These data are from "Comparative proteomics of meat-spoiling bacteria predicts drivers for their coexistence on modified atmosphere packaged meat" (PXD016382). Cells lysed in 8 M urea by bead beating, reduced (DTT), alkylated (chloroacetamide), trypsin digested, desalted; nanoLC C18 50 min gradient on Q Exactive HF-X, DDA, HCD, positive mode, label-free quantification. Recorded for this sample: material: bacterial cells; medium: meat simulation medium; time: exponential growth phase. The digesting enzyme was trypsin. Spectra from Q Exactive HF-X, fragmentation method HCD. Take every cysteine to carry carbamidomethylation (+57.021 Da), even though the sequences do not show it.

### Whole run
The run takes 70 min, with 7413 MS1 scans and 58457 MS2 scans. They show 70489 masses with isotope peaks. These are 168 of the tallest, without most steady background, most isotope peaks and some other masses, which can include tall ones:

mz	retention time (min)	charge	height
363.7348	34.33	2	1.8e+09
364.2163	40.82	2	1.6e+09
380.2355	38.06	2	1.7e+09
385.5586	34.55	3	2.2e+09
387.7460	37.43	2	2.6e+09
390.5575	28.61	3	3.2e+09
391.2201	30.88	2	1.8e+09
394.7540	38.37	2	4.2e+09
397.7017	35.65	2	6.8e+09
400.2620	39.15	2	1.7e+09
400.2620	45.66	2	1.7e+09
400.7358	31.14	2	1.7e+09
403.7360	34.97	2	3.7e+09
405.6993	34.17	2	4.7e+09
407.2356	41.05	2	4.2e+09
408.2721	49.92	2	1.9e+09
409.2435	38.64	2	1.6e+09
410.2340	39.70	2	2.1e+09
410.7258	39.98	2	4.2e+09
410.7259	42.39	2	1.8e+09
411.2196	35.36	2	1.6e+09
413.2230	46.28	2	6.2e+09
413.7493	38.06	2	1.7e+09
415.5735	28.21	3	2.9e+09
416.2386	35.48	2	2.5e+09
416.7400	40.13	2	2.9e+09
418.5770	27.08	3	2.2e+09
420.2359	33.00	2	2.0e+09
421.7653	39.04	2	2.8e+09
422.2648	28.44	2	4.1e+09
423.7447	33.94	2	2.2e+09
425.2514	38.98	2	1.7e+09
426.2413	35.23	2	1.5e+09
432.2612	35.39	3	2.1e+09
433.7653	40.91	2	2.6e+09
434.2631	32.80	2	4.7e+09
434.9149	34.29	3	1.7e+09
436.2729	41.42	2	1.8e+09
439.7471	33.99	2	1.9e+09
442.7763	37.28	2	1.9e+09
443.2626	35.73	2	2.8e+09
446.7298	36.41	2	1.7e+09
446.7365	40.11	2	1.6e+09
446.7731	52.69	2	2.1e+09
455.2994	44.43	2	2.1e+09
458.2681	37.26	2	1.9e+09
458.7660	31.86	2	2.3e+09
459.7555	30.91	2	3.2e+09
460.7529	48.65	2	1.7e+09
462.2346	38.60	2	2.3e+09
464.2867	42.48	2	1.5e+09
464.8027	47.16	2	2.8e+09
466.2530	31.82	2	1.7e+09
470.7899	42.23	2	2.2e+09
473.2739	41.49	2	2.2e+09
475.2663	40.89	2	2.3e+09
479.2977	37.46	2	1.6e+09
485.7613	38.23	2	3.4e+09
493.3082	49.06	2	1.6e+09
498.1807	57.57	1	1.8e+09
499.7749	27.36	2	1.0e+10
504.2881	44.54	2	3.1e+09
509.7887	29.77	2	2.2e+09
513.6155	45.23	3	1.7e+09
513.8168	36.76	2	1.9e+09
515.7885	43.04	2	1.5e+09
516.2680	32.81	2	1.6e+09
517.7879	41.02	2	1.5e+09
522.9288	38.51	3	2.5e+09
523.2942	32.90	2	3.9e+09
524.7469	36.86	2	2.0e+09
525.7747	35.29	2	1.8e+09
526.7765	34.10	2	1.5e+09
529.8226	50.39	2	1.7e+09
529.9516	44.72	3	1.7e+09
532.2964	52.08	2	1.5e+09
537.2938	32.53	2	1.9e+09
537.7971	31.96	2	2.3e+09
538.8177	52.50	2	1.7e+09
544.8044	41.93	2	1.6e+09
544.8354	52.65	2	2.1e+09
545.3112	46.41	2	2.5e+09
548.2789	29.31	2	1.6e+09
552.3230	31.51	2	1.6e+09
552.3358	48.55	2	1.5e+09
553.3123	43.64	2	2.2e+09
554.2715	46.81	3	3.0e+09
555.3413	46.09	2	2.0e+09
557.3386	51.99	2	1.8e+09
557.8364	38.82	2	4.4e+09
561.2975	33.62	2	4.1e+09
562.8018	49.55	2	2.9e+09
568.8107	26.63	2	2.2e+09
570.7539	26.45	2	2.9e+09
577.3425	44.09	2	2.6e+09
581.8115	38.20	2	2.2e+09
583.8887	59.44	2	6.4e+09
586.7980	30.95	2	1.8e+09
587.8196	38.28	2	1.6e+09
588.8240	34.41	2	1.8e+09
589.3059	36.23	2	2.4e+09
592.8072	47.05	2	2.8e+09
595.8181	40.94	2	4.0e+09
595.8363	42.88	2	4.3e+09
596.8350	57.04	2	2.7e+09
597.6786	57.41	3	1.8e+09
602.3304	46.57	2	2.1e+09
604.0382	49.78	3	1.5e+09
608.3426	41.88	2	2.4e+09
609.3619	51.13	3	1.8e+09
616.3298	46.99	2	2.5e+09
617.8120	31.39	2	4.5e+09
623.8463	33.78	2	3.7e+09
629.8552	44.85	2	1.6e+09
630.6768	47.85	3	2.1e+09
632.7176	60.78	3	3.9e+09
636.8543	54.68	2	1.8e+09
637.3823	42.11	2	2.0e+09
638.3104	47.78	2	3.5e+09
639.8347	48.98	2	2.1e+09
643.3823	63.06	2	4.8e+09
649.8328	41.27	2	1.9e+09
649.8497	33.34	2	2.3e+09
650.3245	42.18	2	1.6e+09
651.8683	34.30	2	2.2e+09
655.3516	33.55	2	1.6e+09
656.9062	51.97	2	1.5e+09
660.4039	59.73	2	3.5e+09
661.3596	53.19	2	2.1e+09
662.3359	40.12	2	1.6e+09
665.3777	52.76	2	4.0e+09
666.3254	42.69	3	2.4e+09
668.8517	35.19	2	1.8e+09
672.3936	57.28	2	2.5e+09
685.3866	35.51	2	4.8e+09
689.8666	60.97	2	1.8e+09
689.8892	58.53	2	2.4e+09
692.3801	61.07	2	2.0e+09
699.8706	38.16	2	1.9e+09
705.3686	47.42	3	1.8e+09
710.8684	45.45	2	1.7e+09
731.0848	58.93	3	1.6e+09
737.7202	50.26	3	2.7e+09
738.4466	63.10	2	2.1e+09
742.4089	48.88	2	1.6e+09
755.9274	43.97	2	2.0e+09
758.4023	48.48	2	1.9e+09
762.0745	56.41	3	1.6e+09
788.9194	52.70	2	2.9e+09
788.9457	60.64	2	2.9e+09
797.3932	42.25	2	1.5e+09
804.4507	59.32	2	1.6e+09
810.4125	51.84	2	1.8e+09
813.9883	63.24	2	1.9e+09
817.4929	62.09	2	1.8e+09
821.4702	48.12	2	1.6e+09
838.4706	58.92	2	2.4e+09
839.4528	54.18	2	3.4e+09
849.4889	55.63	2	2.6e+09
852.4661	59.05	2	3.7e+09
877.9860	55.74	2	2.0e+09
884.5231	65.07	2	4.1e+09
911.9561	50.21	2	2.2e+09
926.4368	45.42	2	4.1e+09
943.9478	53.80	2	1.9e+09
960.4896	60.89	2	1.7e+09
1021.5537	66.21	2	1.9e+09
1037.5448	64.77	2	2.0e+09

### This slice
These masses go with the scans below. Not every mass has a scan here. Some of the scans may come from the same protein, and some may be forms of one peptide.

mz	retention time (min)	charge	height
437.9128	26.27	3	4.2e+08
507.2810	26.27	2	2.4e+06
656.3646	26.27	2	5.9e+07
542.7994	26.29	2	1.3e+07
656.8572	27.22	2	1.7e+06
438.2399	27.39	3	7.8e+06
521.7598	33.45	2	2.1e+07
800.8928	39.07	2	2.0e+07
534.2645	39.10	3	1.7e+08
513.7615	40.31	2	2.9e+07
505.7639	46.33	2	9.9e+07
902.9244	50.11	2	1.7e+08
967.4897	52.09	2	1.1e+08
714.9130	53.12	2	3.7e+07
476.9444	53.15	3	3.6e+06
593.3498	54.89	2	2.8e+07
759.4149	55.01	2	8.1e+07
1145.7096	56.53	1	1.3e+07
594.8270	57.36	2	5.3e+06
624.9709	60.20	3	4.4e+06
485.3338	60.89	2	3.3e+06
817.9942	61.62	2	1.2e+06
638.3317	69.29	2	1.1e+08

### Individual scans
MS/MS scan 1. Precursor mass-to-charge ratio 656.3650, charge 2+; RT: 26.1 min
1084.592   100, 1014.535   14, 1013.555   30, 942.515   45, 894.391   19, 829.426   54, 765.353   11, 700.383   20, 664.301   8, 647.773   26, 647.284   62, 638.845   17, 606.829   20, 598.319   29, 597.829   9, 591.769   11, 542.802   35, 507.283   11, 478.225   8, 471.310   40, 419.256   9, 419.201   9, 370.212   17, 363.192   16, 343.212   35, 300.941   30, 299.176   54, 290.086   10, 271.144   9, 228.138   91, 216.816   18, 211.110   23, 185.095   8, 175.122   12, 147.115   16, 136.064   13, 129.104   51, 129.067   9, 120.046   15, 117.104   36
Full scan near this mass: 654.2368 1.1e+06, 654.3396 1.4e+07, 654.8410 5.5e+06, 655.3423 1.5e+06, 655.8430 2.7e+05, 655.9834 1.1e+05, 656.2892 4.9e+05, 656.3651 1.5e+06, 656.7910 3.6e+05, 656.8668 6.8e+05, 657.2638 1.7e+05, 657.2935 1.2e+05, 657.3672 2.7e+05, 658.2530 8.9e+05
Peak identities: {"175.122": "y1", "343.212": "y3", "471.310": "y4", "700.383": "y6", "829.426": "y7", "942.515": "y8", "1013.555": "y9", "507.283": "y9++", "1084.592": "y10", "542.802": "y10++", "606.829": "y11++", "228.138": "b2", "299.176": "b3", "370.212": "b4", "597.829": "y11-H2O++", "598.319": "y11-NH3++", "211.110": "b2-NH3", "271.144": "internal QAA"}
ID: VQAALENDKPAR
Confidence in the match: secure, 99%
Could also be: -
Protein: Ribosome-binding ATPase YchF (engD, A0A1D2KFK5)

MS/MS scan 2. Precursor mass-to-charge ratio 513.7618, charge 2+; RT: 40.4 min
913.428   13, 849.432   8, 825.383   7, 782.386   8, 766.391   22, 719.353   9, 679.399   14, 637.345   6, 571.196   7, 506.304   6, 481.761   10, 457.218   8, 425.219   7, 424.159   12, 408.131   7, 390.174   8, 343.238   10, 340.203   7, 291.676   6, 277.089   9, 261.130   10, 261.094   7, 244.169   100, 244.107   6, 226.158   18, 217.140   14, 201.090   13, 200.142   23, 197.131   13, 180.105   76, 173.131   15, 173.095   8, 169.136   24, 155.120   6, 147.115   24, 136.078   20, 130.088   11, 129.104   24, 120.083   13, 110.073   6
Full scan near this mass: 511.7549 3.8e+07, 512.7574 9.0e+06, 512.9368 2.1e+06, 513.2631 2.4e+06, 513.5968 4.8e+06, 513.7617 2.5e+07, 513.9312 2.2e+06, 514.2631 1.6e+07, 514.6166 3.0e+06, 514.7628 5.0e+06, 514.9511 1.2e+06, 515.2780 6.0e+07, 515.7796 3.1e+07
Peak identities: {"147.115": "y1", "244.169": "y2", "343.238": "y3", "506.304": "y4", "637.345": "y5", "766.391": "y6", "913.428": "y7", "457.218": "y7++", "261.130": "b2", "390.174": "b3", "129.104": "y1-H2O", "130.088": "y1-NH3", "226.158": "y2-H2O", "849.432": "y7-CH4SO", "425.219": "y7-CH4SO++", "197.131": "b2-CH4SO", "719.353": "b6-CH4SO", "481.761": "prec-CH4SO++", "408.131": "internal M[Oxidation]EM", "424.159": "internal EMY", "571.196": "internal M[Oxidation]EMY", "136.078": "imm(Y)"}
ID: LM[Oxidation]EMYVPK
Confidence in the match: secure, 99%
Could also be: -
Protein: Ribosome-binding ATPase YchF (engD, A0A1D2KFK5)

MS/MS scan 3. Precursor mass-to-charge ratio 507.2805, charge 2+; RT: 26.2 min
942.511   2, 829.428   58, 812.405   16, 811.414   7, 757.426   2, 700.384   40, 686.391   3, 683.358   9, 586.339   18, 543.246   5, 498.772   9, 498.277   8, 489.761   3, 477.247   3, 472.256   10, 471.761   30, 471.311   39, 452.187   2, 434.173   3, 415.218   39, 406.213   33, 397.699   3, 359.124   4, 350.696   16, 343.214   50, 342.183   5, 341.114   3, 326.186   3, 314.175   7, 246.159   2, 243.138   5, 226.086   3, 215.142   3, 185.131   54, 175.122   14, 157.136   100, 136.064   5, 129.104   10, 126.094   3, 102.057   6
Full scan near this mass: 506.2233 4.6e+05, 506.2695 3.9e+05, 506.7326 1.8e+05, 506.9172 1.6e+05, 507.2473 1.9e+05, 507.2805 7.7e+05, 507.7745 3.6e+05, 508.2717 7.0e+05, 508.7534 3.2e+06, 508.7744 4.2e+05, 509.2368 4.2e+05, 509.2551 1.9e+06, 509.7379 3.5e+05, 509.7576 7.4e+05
Compared with scan 1, the neutral mass is about 298.17 Da lighter. The two peak together, so the shorter may have broken off the longer in the ion source. Shared peaks include scan 1's y1, y3, y4, y6, y7 and y8.
Peak identities: {"175.122": "y1", "246.159": "y2", "343.214": "y3", "471.311": "y4", "586.339": "y5", "700.384": "y6", "350.696": "y6++", "829.428": "y7", "415.218": "y7++", "942.511": "y8", "471.761": "y8++", "185.131": "b2", "314.175": "b3", "543.246": "b5", "326.186": "y3-NH3", "683.358": "y6-NH3", "342.183": "y6-NH3++", "811.414": "y7-H2O", "812.405": "y7-NH3", "406.213": "y7-H2O++", "157.136": "a2", "498.277": "prec-H2O++", "498.772": "prec-NH3++", "215.142": "internal LE-CO", "243.138": "internal LE", "341.114": "internal END-H2O", "359.124": "internal END", "102.057": "imm(E)"}
ID: ALENDKPAR
Confidence in the match: secure, 99%
Could also be: -
Protein: Ribosome-binding ATPase YchF (engD, A0A1D2KFK5)

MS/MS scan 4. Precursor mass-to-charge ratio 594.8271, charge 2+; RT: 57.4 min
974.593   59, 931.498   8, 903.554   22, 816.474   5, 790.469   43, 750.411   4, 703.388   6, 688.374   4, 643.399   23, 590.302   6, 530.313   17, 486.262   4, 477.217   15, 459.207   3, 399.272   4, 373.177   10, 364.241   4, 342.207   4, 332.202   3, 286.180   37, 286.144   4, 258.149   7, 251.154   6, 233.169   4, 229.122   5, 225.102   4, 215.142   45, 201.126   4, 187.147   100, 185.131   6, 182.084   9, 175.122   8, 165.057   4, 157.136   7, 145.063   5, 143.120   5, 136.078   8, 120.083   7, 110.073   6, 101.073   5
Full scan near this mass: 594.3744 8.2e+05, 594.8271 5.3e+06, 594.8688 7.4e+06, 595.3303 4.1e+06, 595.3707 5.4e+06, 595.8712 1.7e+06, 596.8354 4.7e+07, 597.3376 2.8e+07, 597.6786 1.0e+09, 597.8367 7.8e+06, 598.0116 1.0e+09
Peak identities: {"182.084": "y1", "477.217": "y4", "590.302": "y5", "703.388": "y6", "816.474": "y7", "931.498": "y8", "145.063": "b2", "258.149": "b3", "373.177": "b4", "486.262": "b5", "459.207": "y4-H2O", "110.073": "imm(H)", "136.078": "imm(Y)"}
ID: SGLDLLIHSAY
Confidence in the match: secure, 99%
Could also be: -
Protein: Ribosome-binding ATPase YchF (engD, A0A1D2KFK5)

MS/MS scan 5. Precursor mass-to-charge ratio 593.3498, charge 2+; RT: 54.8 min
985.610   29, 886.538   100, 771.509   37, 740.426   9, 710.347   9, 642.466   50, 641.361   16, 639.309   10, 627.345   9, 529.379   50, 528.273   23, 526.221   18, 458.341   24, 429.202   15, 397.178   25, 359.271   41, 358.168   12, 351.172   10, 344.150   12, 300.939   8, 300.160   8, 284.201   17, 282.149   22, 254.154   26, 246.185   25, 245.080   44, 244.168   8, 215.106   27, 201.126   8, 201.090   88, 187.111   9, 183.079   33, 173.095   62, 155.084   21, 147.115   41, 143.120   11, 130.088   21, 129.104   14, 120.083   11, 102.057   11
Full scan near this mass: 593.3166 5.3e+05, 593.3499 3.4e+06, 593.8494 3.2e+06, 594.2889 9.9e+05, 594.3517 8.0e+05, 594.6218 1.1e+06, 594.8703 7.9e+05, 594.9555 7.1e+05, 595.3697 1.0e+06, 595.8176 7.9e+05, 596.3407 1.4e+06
Peak identities: {"147.115": "y1", "246.185": "y2", "359.271": "y3", "458.341": "y4", "529.379": "y5", "642.466": "y6", "771.509": "y7", "886.538": "y8", "985.610": "y9", "201.090": "b2", "300.160": "b3", "129.104": "y1-H2O", "130.088": "y1-NH3", "183.079": "b2-H2O", "282.149": "b3-H2O", "397.178": "b4-H2O", "526.221": "b5-H2O", "639.309": "b6-H2O", "710.347": "b7-H2O", "102.057": "a1", "173.095": "a2", "187.111": "internal VD-CO", "215.106": "internal VD", "245.080": "internal DE", "284.201": "internal LAV", "344.150": "internal VDE", "358.168": "internal DEL", "429.202": "internal DELA"}
ID: EAVDELAVLVK
Confidence in the match: secure, 99%
Could also be: -
Protein: Ribosome-binding ATPase YchF (engD, A0A1D2KFK5)

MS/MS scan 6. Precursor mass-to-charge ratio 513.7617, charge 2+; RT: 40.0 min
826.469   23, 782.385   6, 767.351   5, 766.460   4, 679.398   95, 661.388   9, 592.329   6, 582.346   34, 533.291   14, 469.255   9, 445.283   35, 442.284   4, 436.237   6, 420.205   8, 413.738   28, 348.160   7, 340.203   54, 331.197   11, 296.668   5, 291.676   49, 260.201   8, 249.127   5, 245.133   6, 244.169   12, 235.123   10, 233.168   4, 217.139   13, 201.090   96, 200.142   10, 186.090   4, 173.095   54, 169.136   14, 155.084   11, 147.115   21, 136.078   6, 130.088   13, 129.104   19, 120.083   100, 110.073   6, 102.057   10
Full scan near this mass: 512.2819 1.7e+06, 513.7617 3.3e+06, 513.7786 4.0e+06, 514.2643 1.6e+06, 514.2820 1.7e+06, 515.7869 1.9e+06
Peak identities: {"147.115": "y1", "244.169": "y2", "782.385": "y6", "245.133": "b2", "130.088": "y1-NH3", "217.139": "a2", "136.078": "imm(Y)"}
ID: LMEM[Oxidation]YVPK
Confidence in the match: probable, 90%
Could also be: -
Protein: Ribosome-binding ATPase YchF (engD, A0A1D2KFK5)

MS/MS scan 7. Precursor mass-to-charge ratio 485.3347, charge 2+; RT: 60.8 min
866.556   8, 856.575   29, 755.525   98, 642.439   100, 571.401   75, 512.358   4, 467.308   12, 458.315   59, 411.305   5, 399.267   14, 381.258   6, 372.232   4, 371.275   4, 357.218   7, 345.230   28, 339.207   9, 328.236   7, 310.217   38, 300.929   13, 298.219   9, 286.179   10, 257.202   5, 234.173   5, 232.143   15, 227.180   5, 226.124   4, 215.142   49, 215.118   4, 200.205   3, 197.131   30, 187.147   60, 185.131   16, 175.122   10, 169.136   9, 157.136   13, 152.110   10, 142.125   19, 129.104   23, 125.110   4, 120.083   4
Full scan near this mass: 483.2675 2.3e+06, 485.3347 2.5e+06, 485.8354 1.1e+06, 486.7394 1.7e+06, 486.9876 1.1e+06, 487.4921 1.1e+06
Peak identities: {"175.122": "y1", "232.143": "y2", "345.230": "y3", "458.315": "y4", "571.401": "y5", "642.439": "y6", "755.525": "y7", "856.575": "y8", "215.142": "b2", "399.267": "b4", "215.118": "y2-NH3", "197.131": "b2-H2O", "310.217": "b3-H2O", "381.258": "b4-H2O", "187.147": "a2", "157.136": "internal LA-CO", "185.131": "internal LA", "227.180": "internal IL", "286.179": "internal TLA", "298.219": "internal LAI", "411.305": "internal LAIL"}
ID: LTLAILLGR
Confidence in the match: secure, 99%
Could also be: -
Protein: 1,4-dihydroxy-2-naphthoate octaprenyltransferase (menA, A0A1D2KUT6)

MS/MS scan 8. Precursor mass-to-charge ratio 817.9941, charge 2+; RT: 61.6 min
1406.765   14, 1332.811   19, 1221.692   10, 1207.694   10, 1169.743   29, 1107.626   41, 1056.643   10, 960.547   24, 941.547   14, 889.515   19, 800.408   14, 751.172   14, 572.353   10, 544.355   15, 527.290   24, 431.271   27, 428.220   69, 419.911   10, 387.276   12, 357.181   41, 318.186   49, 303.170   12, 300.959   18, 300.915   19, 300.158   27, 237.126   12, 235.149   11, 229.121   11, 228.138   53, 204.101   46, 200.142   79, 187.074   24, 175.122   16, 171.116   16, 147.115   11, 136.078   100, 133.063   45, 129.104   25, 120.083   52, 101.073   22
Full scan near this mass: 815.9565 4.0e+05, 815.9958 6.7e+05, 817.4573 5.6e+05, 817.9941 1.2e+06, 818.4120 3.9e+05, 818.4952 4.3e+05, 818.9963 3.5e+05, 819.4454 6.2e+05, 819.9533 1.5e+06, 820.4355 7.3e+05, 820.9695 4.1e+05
Peak identities: {"133.063": "y1", "204.101": "y2", "303.170": "y3", "171.116": "b2", "318.186": "b3", "431.271": "b4", "544.355": "b5", "1169.743": "b11", "1332.811": "b12", "187.074": "y2-NH3", "572.353": "internal PVLYV", "120.083": "imm(F)", "136.078": "imm(Y)"}
ID: GLFLLTSKPVLYVAN
Confidence in the match: secure, 99%
Could also be: -
Protein: Ribosome-binding ATPase YchF (engD, A0A1D2KFK5)

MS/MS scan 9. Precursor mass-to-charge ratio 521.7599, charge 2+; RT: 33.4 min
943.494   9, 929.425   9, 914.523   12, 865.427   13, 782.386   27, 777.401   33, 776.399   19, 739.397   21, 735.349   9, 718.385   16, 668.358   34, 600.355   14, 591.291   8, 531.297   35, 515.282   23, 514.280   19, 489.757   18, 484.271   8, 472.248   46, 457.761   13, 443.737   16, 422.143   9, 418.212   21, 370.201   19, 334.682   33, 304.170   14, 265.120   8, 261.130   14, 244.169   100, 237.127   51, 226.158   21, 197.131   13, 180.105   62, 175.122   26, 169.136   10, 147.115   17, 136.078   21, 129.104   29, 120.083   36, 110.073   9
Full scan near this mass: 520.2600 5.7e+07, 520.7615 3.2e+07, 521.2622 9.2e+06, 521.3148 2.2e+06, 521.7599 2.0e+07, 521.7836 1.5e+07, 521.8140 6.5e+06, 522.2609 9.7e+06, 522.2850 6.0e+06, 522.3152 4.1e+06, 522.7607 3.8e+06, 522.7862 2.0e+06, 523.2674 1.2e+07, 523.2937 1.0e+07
Relative to scan 2, this peptide measures about 16.00 Da heavier. Shared peaks include that scan's b2, y1 and y2. Shifted by that mass: scan 2's y6 to 782.386, y7 to 929.425.
Peak identities: {"147.115": "y1", "244.169": "y2", "782.386": "y6", "929.425": "y7", "261.130": "b2", "129.104": "y1-H2O", "226.158": "y2-H2O", "718.385": "y6-CH4SO", "865.427": "y7-CH4SO", "197.131": "b2-CH4SO", "735.349": "b6-CH4SO", "489.757": "prec-CH4SO++", "136.078": "imm(Y)"}
ID: LM[Oxidation]EM[Oxidation]YVPK
Confidence in the match: secure, 99%
Could also be: -
Protein: Ribosome-binding ATPase YchF (engD, A0A1D2KFK5)
Probable co-eluting peptide: VGFAHLQDR/2 at m/z 521.78, with y1 175.122, b3 304.170, y3 418.212, y4 531.297, y5 668.358, y6 739.397, y8 943.494

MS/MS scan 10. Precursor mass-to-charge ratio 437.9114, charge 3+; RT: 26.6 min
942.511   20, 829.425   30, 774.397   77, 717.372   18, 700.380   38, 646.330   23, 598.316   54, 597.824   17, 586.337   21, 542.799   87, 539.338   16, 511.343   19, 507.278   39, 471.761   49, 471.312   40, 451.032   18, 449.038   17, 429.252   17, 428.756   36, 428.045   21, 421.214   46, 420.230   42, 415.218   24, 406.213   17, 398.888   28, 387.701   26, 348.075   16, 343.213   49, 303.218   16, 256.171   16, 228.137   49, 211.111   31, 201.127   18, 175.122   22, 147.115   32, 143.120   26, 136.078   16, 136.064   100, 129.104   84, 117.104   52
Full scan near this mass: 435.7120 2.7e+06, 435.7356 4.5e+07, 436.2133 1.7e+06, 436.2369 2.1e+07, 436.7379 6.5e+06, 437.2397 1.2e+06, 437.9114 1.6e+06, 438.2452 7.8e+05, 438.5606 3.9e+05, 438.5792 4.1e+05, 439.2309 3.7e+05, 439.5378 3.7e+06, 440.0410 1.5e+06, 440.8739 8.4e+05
The same neutral mass as scan 1, in a different charge state and at about the same time. The peaks in common include scan 1's y1, y3, y4, y6, y7, y8, y9++ and y10++.
Peak identities: {"175.122": "y1", "343.213": "y3", "471.312": "y4", "586.337": "y5", "700.380": "y6", "829.425": "y7", "415.218": "y7++", "942.511": "y8", "471.761": "y8++", "507.278": "y9++", "542.799": "y10++", "228.137": "b2", "406.213": "y7-H2O++", "597.824": "y11-H2O++", "598.316": "y11-NH3++", "211.111": "b2-NH3", "256.171": "internal AAL"}
ID: VQAALENDKPAR
Confidence in the match: secure, 99%
Could also be: -
Protein: Ribosome-binding ATPase YchF (engD, A0A1D2KFK5)

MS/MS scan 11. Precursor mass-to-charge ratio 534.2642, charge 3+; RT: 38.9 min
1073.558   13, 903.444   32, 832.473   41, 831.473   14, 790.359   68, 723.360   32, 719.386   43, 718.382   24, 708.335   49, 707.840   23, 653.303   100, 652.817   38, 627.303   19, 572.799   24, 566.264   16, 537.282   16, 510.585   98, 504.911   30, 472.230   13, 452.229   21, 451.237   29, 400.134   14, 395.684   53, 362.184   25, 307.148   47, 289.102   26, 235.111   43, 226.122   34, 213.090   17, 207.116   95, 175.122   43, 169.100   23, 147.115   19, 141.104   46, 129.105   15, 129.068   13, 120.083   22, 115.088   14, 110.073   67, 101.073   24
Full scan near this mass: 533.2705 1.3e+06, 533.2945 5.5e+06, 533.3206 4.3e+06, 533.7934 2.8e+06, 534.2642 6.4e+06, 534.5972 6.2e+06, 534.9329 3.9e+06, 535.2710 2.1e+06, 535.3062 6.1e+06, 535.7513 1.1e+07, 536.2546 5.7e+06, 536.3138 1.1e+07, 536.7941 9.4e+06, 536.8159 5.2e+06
Peak identities: {"175.122": "y1", "451.237": "y3", "226.122": "y3++", "566.264": "y4", "653.303": "y5", "790.359": "y6", "395.684": "y6++", "903.444": "y7", "452.229": "y7++", "1073.558": "y9", "537.282": "y9++", "572.799": "y10++", "652.817": "y11++", "510.585": "y13+++", "169.100": "b2", "707.840": "y12-H2O++", "708.335": "y12-NH3++", "141.104": "a2", "129.068": "internal AG", "289.102": "internal QC", "627.303": "internal PQCAGI", "101.073": "imm(Q)", "110.073": "imm(H)", "120.083": "imm(F)"}
ID: APQCAGIIHSDFER
Confidence in the match: secure, 99%
Could also be: -
Protein: Ribosome-binding ATPase YchF (engD, A0A1D2KFK5)

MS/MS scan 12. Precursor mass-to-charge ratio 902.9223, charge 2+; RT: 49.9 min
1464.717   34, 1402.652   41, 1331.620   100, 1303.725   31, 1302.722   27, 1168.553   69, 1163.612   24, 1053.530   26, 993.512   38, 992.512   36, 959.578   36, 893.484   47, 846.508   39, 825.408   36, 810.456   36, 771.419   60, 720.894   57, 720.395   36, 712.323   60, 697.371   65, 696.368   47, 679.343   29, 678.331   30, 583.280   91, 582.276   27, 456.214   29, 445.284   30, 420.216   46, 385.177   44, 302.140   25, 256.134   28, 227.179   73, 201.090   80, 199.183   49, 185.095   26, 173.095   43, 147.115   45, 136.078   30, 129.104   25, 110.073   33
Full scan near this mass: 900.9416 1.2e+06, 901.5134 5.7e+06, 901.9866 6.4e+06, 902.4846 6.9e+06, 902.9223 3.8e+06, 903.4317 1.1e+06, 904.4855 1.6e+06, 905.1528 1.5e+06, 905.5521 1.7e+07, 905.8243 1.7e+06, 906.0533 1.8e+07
Peak identities: {"147.115": "y1", "420.216": "y4", "583.280": "y5", "712.323": "y6", "825.408": "y7", "1053.530": "y9", "1168.553": "y10", "1331.620": "y11", "1402.652": "y12", "201.090": "b2", "302.140": "b3", "129.104": "y1-H2O", "385.177": "b4-H2O", "456.214": "b5-H2O", "173.095": "a2", "199.183": "internal LI-CO", "227.179": "internal LI", "136.078": "imm(Y)"}
ID: AETTAYDDLIEYGSEK
Confidence in the match: secure, 99%
Could also be: -
Protein: Ribosome-binding ATPase YchF (engD, A0A1D2KFK5)

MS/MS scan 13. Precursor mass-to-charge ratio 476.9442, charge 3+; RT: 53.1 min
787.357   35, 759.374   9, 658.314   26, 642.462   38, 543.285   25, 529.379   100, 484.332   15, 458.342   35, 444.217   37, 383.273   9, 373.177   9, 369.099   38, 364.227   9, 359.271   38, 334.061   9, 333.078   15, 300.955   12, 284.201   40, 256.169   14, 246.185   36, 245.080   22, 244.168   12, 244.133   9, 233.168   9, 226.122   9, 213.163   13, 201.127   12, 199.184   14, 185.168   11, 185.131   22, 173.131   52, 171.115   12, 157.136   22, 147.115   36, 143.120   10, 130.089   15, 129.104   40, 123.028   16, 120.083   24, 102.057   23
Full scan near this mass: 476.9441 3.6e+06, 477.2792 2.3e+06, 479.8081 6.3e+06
Relative to scan 5, the neutral mass is about 243.13 Da heavier. The peaks in common include scan 5's y1, y2, y3, y4, y5 and y6. Moved by the same mass: scan 5's b2 to 444.217 (b4 here), b3 to 543.285 (b5 here).
Peak identities: {"147.115": "y1", "246.185": "y2", "359.271": "y3", "458.342": "y4", "529.379": "y5", "642.462": "y6", "244.133": "b2", "373.177": "b3", "444.217": "b4", "543.285": "b5", "658.314": "b6", "787.357": "b7", "129.104": "y1-H2O", "130.089": "y1-NH3", "226.122": "b2-H2O", "143.120": "internal AV-CO", "157.136": "internal LA-CO", "171.115": "internal AV", "185.131": "internal LA", "185.168": "internal VL-CO", "213.163": "internal VL", "245.080": "internal DE", "284.201": "internal LAV", "383.273": "internal AVLV", "102.057": "imm(E)"}
ID: DKEAVDELAVLVK
Confidence in the match: secure, 99%
Could also be: -
Protein: Ribosome-binding ATPase YchF (engD, A0A1D2KFK5)

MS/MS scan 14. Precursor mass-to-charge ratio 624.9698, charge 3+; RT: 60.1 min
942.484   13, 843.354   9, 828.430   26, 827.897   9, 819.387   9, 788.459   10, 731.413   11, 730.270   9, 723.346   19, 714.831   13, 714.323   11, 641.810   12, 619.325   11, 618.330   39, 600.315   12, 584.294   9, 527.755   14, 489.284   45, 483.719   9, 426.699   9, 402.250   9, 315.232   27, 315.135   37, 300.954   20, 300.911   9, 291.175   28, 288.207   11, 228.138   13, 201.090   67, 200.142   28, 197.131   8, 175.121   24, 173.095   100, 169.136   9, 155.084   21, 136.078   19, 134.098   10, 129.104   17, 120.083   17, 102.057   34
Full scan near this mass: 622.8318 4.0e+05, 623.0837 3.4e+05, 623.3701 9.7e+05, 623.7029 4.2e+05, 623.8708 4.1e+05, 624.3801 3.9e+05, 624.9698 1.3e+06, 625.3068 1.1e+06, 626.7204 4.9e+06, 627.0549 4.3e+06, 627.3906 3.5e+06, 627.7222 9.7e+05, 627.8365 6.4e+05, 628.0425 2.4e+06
Peak identities: nothing assigned
ID: no peptide assigned

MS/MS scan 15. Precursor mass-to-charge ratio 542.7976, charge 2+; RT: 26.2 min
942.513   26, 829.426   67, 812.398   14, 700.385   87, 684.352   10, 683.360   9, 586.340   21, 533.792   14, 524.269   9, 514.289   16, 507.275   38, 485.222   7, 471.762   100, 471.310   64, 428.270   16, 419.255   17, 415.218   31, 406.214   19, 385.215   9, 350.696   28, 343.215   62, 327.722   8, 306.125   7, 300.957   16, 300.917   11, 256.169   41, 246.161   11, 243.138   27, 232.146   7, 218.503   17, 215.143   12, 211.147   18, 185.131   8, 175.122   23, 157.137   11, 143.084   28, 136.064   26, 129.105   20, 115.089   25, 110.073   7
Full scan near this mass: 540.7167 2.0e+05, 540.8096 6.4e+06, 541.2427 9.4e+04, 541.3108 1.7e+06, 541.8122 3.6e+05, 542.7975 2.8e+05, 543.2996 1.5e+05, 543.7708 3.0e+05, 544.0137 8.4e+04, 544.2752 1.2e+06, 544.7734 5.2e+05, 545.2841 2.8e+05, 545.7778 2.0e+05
Compared with scan 3, this peptide measures about 71.03 Da heavier. The two peak together, so the shorter may have broken off the longer in the ion source. The peaks in common include scan 3's y4, y5, y6, y6++, y7, y7++, y8 and y8++. Moved by the same mass: scan 3's b2 to 256.169 (b3 here), b3 to 385.215 (b4 here).
Peak identities: {"175.122": "y1", "246.161": "y2", "343.215": "y3", "471.310": "y4", "586.340": "y5", "700.385": "y6", "350.696": "y6++", "829.426": "y7", "415.218": "y7++", "942.513": "y8", "471.762": "y8++", "507.275": "y9++", "143.084": "b2", "256.169": "b3", "385.215": "b4", "683.360": "y6-NH3", "812.398": "y7-NH3", "406.214": "y7-H2O++", "115.089": "a2", "533.792": "prec-H2O++", "157.137": "internal AL-CO", "185.131": "internal AL", "215.143": "internal LE-CO", "243.138": "internal LE"}
ID: AALENDKPAR
Confidence in the match: secure, 99%
Could also be: -
Protein: Ribosome-binding ATPase YchF (engD, A0A1D2KFK5)

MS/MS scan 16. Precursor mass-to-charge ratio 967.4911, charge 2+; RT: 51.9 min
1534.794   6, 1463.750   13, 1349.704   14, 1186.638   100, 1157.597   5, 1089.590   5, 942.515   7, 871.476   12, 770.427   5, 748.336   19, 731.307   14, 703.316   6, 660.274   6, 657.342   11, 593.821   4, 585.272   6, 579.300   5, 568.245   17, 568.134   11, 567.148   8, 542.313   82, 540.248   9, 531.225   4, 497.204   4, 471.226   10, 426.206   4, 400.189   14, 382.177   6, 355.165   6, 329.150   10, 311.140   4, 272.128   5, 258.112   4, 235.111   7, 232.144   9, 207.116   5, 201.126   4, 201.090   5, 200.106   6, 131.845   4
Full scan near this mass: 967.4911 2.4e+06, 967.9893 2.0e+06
Peak identities: {"232.144": "y2", "542.313": "y5", "657.342": "y6", "770.427": "y7", "871.476": "y8", "942.515": "y9", "1089.590": "y10", "1186.638": "y11", "593.821": "y11++", "1349.704": "y12", "1463.750": "y13", "1534.794": "y14", "200.106": "b3", "329.150": "b4", "400.189": "b5", "471.226": "b6", "585.272": "b7", "748.336": "b8", "311.140": "b4-H2O", "382.177": "b5-H2O", "568.245": "b7-NH3", "731.307": "b8-NH3", "201.090": "internal AE", "258.112": "internal GAE", "272.128": "internal AEA", "426.206": "internal DPNV"}
ID: AGAEAANYPFATIDPNVGR
Confidence in the match: secure, 99%
Could also be: -
Protein: Ribosome-binding ATPase YchF (engD, A0A1D2KFK5)

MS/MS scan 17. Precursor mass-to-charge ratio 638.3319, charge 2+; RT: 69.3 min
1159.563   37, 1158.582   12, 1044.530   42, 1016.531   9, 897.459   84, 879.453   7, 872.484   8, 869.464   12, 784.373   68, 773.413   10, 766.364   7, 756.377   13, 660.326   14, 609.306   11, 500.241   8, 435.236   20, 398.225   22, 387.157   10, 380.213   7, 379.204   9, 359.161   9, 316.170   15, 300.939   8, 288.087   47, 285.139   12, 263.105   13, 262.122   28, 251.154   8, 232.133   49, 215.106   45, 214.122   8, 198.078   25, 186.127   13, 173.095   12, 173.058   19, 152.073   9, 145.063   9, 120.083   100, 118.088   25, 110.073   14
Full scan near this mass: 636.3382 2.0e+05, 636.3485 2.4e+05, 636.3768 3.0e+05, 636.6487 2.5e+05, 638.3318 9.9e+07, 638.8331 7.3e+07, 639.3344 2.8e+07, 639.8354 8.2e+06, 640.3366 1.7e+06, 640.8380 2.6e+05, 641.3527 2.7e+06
Peak identities: {"118.088": "y1", "232.133": "y2", "379.204": "y3", "173.058": "b2", "288.087": "b3", "387.157": "b4", "500.241": "b5", "784.373": "b7", "897.459": "b8", "1044.530": "b9", "1158.582": "b10", "214.122": "y2-H2O", "215.106": "y2-NH3", "872.484": "y7-NH3", "766.364": "b7-H2O", "879.453": "b8-H2O", "145.063": "a2", "359.161": "a4", "756.377": "a7", "869.464": "a8", "1016.531": "a9", "251.154": "internal LH", "262.122": "internal FN", "285.139": "internal HF", "398.225": "internal LHF", "110.073": "imm(H)", "120.083": "imm(F)"}
ID: DGDVLHFLFNV
Confidence in the match: secure, 99%
Could also be: -
Protein: Ribosome-binding ATPase YchF (engD, A0A1D2KFK5)

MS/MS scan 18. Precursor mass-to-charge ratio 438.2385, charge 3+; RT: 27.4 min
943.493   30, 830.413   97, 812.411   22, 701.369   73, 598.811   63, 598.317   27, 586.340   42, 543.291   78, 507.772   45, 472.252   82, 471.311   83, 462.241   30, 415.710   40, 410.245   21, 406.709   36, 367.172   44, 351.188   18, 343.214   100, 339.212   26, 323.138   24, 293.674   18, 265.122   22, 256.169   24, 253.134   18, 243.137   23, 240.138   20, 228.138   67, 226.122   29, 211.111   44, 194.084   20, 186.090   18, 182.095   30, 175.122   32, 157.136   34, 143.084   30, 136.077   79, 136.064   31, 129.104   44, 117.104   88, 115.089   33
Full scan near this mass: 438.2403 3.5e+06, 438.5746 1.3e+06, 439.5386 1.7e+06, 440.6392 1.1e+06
Against scan 1, this peptide measures about 0.98 Da heavier. The peaks in common include that scan's b2, y1, y3 and y4. Shifted by that mass, divided by the ion's charge: that scan's y6 to 701.369, y7 to 830.413, y8 to 943.493, y9++ to 507.772, y10++ to 543.291.
Peak identities: {"175.122": "y1", "343.214": "y3", "471.311": "y4", "586.340": "y5", "293.674": "y5++", "701.369": "y6", "351.188": "y6++", "830.413": "y7", "415.710": "y7++", "943.493": "y8", "472.252": "y8++", "507.772": "y9++", "543.291": "y10++", "228.138": "b2", "406.709": "y7-H2O++", "598.317": "y11-H2O++", "598.811": "y11-NH3++", "211.111": "b2-NH3", "115.089": "internal AA-CO", "143.084": "internal AA", "243.137": "internal LE", "256.169": "internal AAL"}
ID: VQAALEN[Deamidated]DKPAR
Confidence in the match: secure, 99%
Could also be: -
Protein: Ribosome-binding ATPase YchF (engD, A0A1D2KFK5)

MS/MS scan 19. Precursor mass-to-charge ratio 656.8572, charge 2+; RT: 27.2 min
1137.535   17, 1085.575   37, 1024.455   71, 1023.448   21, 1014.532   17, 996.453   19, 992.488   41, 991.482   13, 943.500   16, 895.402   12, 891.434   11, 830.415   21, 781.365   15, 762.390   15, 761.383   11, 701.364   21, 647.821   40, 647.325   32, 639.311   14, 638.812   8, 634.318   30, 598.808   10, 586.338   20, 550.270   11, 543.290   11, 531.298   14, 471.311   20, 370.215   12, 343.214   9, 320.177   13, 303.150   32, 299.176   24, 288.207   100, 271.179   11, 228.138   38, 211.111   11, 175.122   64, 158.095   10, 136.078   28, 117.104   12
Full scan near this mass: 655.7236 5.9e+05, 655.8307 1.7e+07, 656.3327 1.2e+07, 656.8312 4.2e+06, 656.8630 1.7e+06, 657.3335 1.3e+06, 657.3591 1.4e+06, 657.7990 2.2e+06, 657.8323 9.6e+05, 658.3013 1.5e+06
The same neutral mass as scan 18, at another charge and at about the same time. Recurring here: scan 18's y1, y3, y4, y5, y6, y7, y8 and y10++.
Peak identities: {"175.122": "y1", "343.214": "y3", "471.311": "y4", "586.338": "y5", "701.364": "y6", "830.415": "y7", "943.500": "y8", "1014.532": "y9", "1085.575": "y10", "543.290": "y10++", "228.138": "b2", "299.176": "b3", "370.215": "b4", "158.095": "y1-NH3", "598.808": "y11-NH3++", "211.111": "b2-NH3", "271.179": "a3"}
ID: VQAALEN[Deamidated]DKPAR
Confidence in the match: secure, 99%
Could also be: -
Protein: Ribosome-binding ATPase YchF (engD, A0A1D2KFK5)

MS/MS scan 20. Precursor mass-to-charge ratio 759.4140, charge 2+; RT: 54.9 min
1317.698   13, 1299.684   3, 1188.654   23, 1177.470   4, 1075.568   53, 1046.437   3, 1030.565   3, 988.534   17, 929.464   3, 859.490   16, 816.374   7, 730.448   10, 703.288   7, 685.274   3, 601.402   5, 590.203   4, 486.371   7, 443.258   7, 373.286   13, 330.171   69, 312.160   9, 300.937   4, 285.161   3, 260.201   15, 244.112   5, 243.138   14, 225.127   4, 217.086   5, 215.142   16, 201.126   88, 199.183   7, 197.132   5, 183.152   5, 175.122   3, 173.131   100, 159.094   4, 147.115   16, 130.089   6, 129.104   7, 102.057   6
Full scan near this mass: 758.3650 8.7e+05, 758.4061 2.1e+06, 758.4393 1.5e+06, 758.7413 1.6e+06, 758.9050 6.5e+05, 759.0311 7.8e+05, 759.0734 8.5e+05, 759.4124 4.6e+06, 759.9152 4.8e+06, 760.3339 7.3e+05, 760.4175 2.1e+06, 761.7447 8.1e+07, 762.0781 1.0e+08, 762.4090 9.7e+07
Peak identities: {"147.115": "y1", "260.201": "y2", "373.286": "y3", "486.371": "y4", "601.402": "y5", "730.448": "y6", "859.490": "y7", "988.534": "y8", "1075.568": "y9", "1188.654": "y10", "1317.698": "y11", "201.126": "b2", "330.171": "b3", "443.258": "b4", "129.104": "y1-H2O", "130.089": "y1-NH3", "1299.684": "y11-H2O", "312.160": "b3-H2O", "173.131": "a2", "215.142": "internal LE-CO", "217.086": "internal SE", "225.127": "internal LE-H2O", "243.138": "internal LE", "102.057": "imm(E)"}
ID: SLELSEEEDIILK
Confidence in the match: secure, 99%
Could also be: -
Protein: Ribosome-binding ATPase YchF (engD, A0A1D2KFK5)

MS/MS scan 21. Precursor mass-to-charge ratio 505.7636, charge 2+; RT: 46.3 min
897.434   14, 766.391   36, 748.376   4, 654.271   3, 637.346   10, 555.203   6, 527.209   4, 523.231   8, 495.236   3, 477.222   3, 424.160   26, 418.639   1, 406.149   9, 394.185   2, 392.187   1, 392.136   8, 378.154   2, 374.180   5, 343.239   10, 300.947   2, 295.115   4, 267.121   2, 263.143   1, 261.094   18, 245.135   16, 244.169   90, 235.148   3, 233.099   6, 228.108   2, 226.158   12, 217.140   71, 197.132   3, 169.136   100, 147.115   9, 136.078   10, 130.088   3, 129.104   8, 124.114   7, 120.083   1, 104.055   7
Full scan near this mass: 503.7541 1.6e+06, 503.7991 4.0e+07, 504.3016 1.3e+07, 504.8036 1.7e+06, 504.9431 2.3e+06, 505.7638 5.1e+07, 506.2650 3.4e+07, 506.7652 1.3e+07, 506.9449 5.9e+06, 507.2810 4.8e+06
Relative to scan 6, this peptide measures about 16.00 Da lighter. Recurring here: that scan's b2, y1 and y2. Moved by the same mass: that scan's y6 to 766.391.
Peak identities: {"147.115": "y1", "244.169": "y2", "343.239": "y3", "637.346": "y5", "766.391": "y6", "897.434": "y7", "245.135": "b2", "374.180": "b3", "129.104": "y1-H2O", "130.088": "y1-NH3", "226.158": "y2-H2O", "748.376": "y6-H2O", "217.140": "a2", "169.136": "internal VP-CO", "197.132": "internal VP", "233.099": "internal ME-CO", "235.148": "internal YV-CO", "261.094": "internal ME", "263.143": "internal YV", "267.121": "internal MY-CO", "295.115": "internal MY", "392.136": "internal MEM", "394.185": "internal MYV", "406.149": "internal EMY-H2O", "424.160": "internal EMY", "523.231": "internal EMYV", "555.203": "internal MEMY", "104.055": "imm(M)", "136.078": "imm(Y)"}
ID: LMEMYVPK
Confidence in the match: secure, 99%
Could also be: -
Protein: Ribosome-binding ATPase YchF (engD, A0A1D2KFK5)

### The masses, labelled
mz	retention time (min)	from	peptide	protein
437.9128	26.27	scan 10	VQAALENDKPAR	engD
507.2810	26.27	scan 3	ALENDKPAR	engD
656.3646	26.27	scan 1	VQAALENDKPAR	engD
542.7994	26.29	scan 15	AALENDKPAR	engD
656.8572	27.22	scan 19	VQAALEN[Deamidated]DKPAR	engD
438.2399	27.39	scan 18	VQAALEN[Deamidated]DKPAR	engD
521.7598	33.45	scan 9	LM[Oxidation]EM[Oxidation]YVPK	engD
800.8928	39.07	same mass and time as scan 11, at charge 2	APQCAGIIHSDFER	engD
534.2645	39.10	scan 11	APQCAGIIHSDFER	engD
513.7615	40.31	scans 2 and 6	LM[Oxidation]EMYVPK	engD
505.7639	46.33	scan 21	LMEMYVPK	engD
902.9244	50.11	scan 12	AETTAYDDLIEYGSEK	engD
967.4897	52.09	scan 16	AGAEAANYPFATIDPNVGR	engD
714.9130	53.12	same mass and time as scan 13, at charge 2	DKEAVDELAVLVK	engD
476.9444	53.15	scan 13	DKEAVDELAVLVK	engD
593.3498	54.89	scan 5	EAVDELAVLVK	engD
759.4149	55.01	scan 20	SLELSEEEDIILK	engD
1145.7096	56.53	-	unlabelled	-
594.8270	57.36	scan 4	SGLDLLIHSAY	engD
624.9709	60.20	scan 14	unlabelled	-
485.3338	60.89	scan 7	LTLAILLGR	menA
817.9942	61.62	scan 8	GLFLLTSKPVLYVAN	engD
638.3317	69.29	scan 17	DGDVLHFLFNV	engD

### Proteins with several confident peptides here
- Scans 1, 2, 3, 4, 5, 6, 8, 9, 10, 11, 12, 13, 15, 16, 17, 18, 19, 20 and 21: 13 peptides of Ribosome-binding ATPase YchF (engD, A0A1D2KFK5). These scans cover residues 25-43, 54-61, 155-207, 267-277, 304-317, 322-337 and 356-366 of its 366 residues.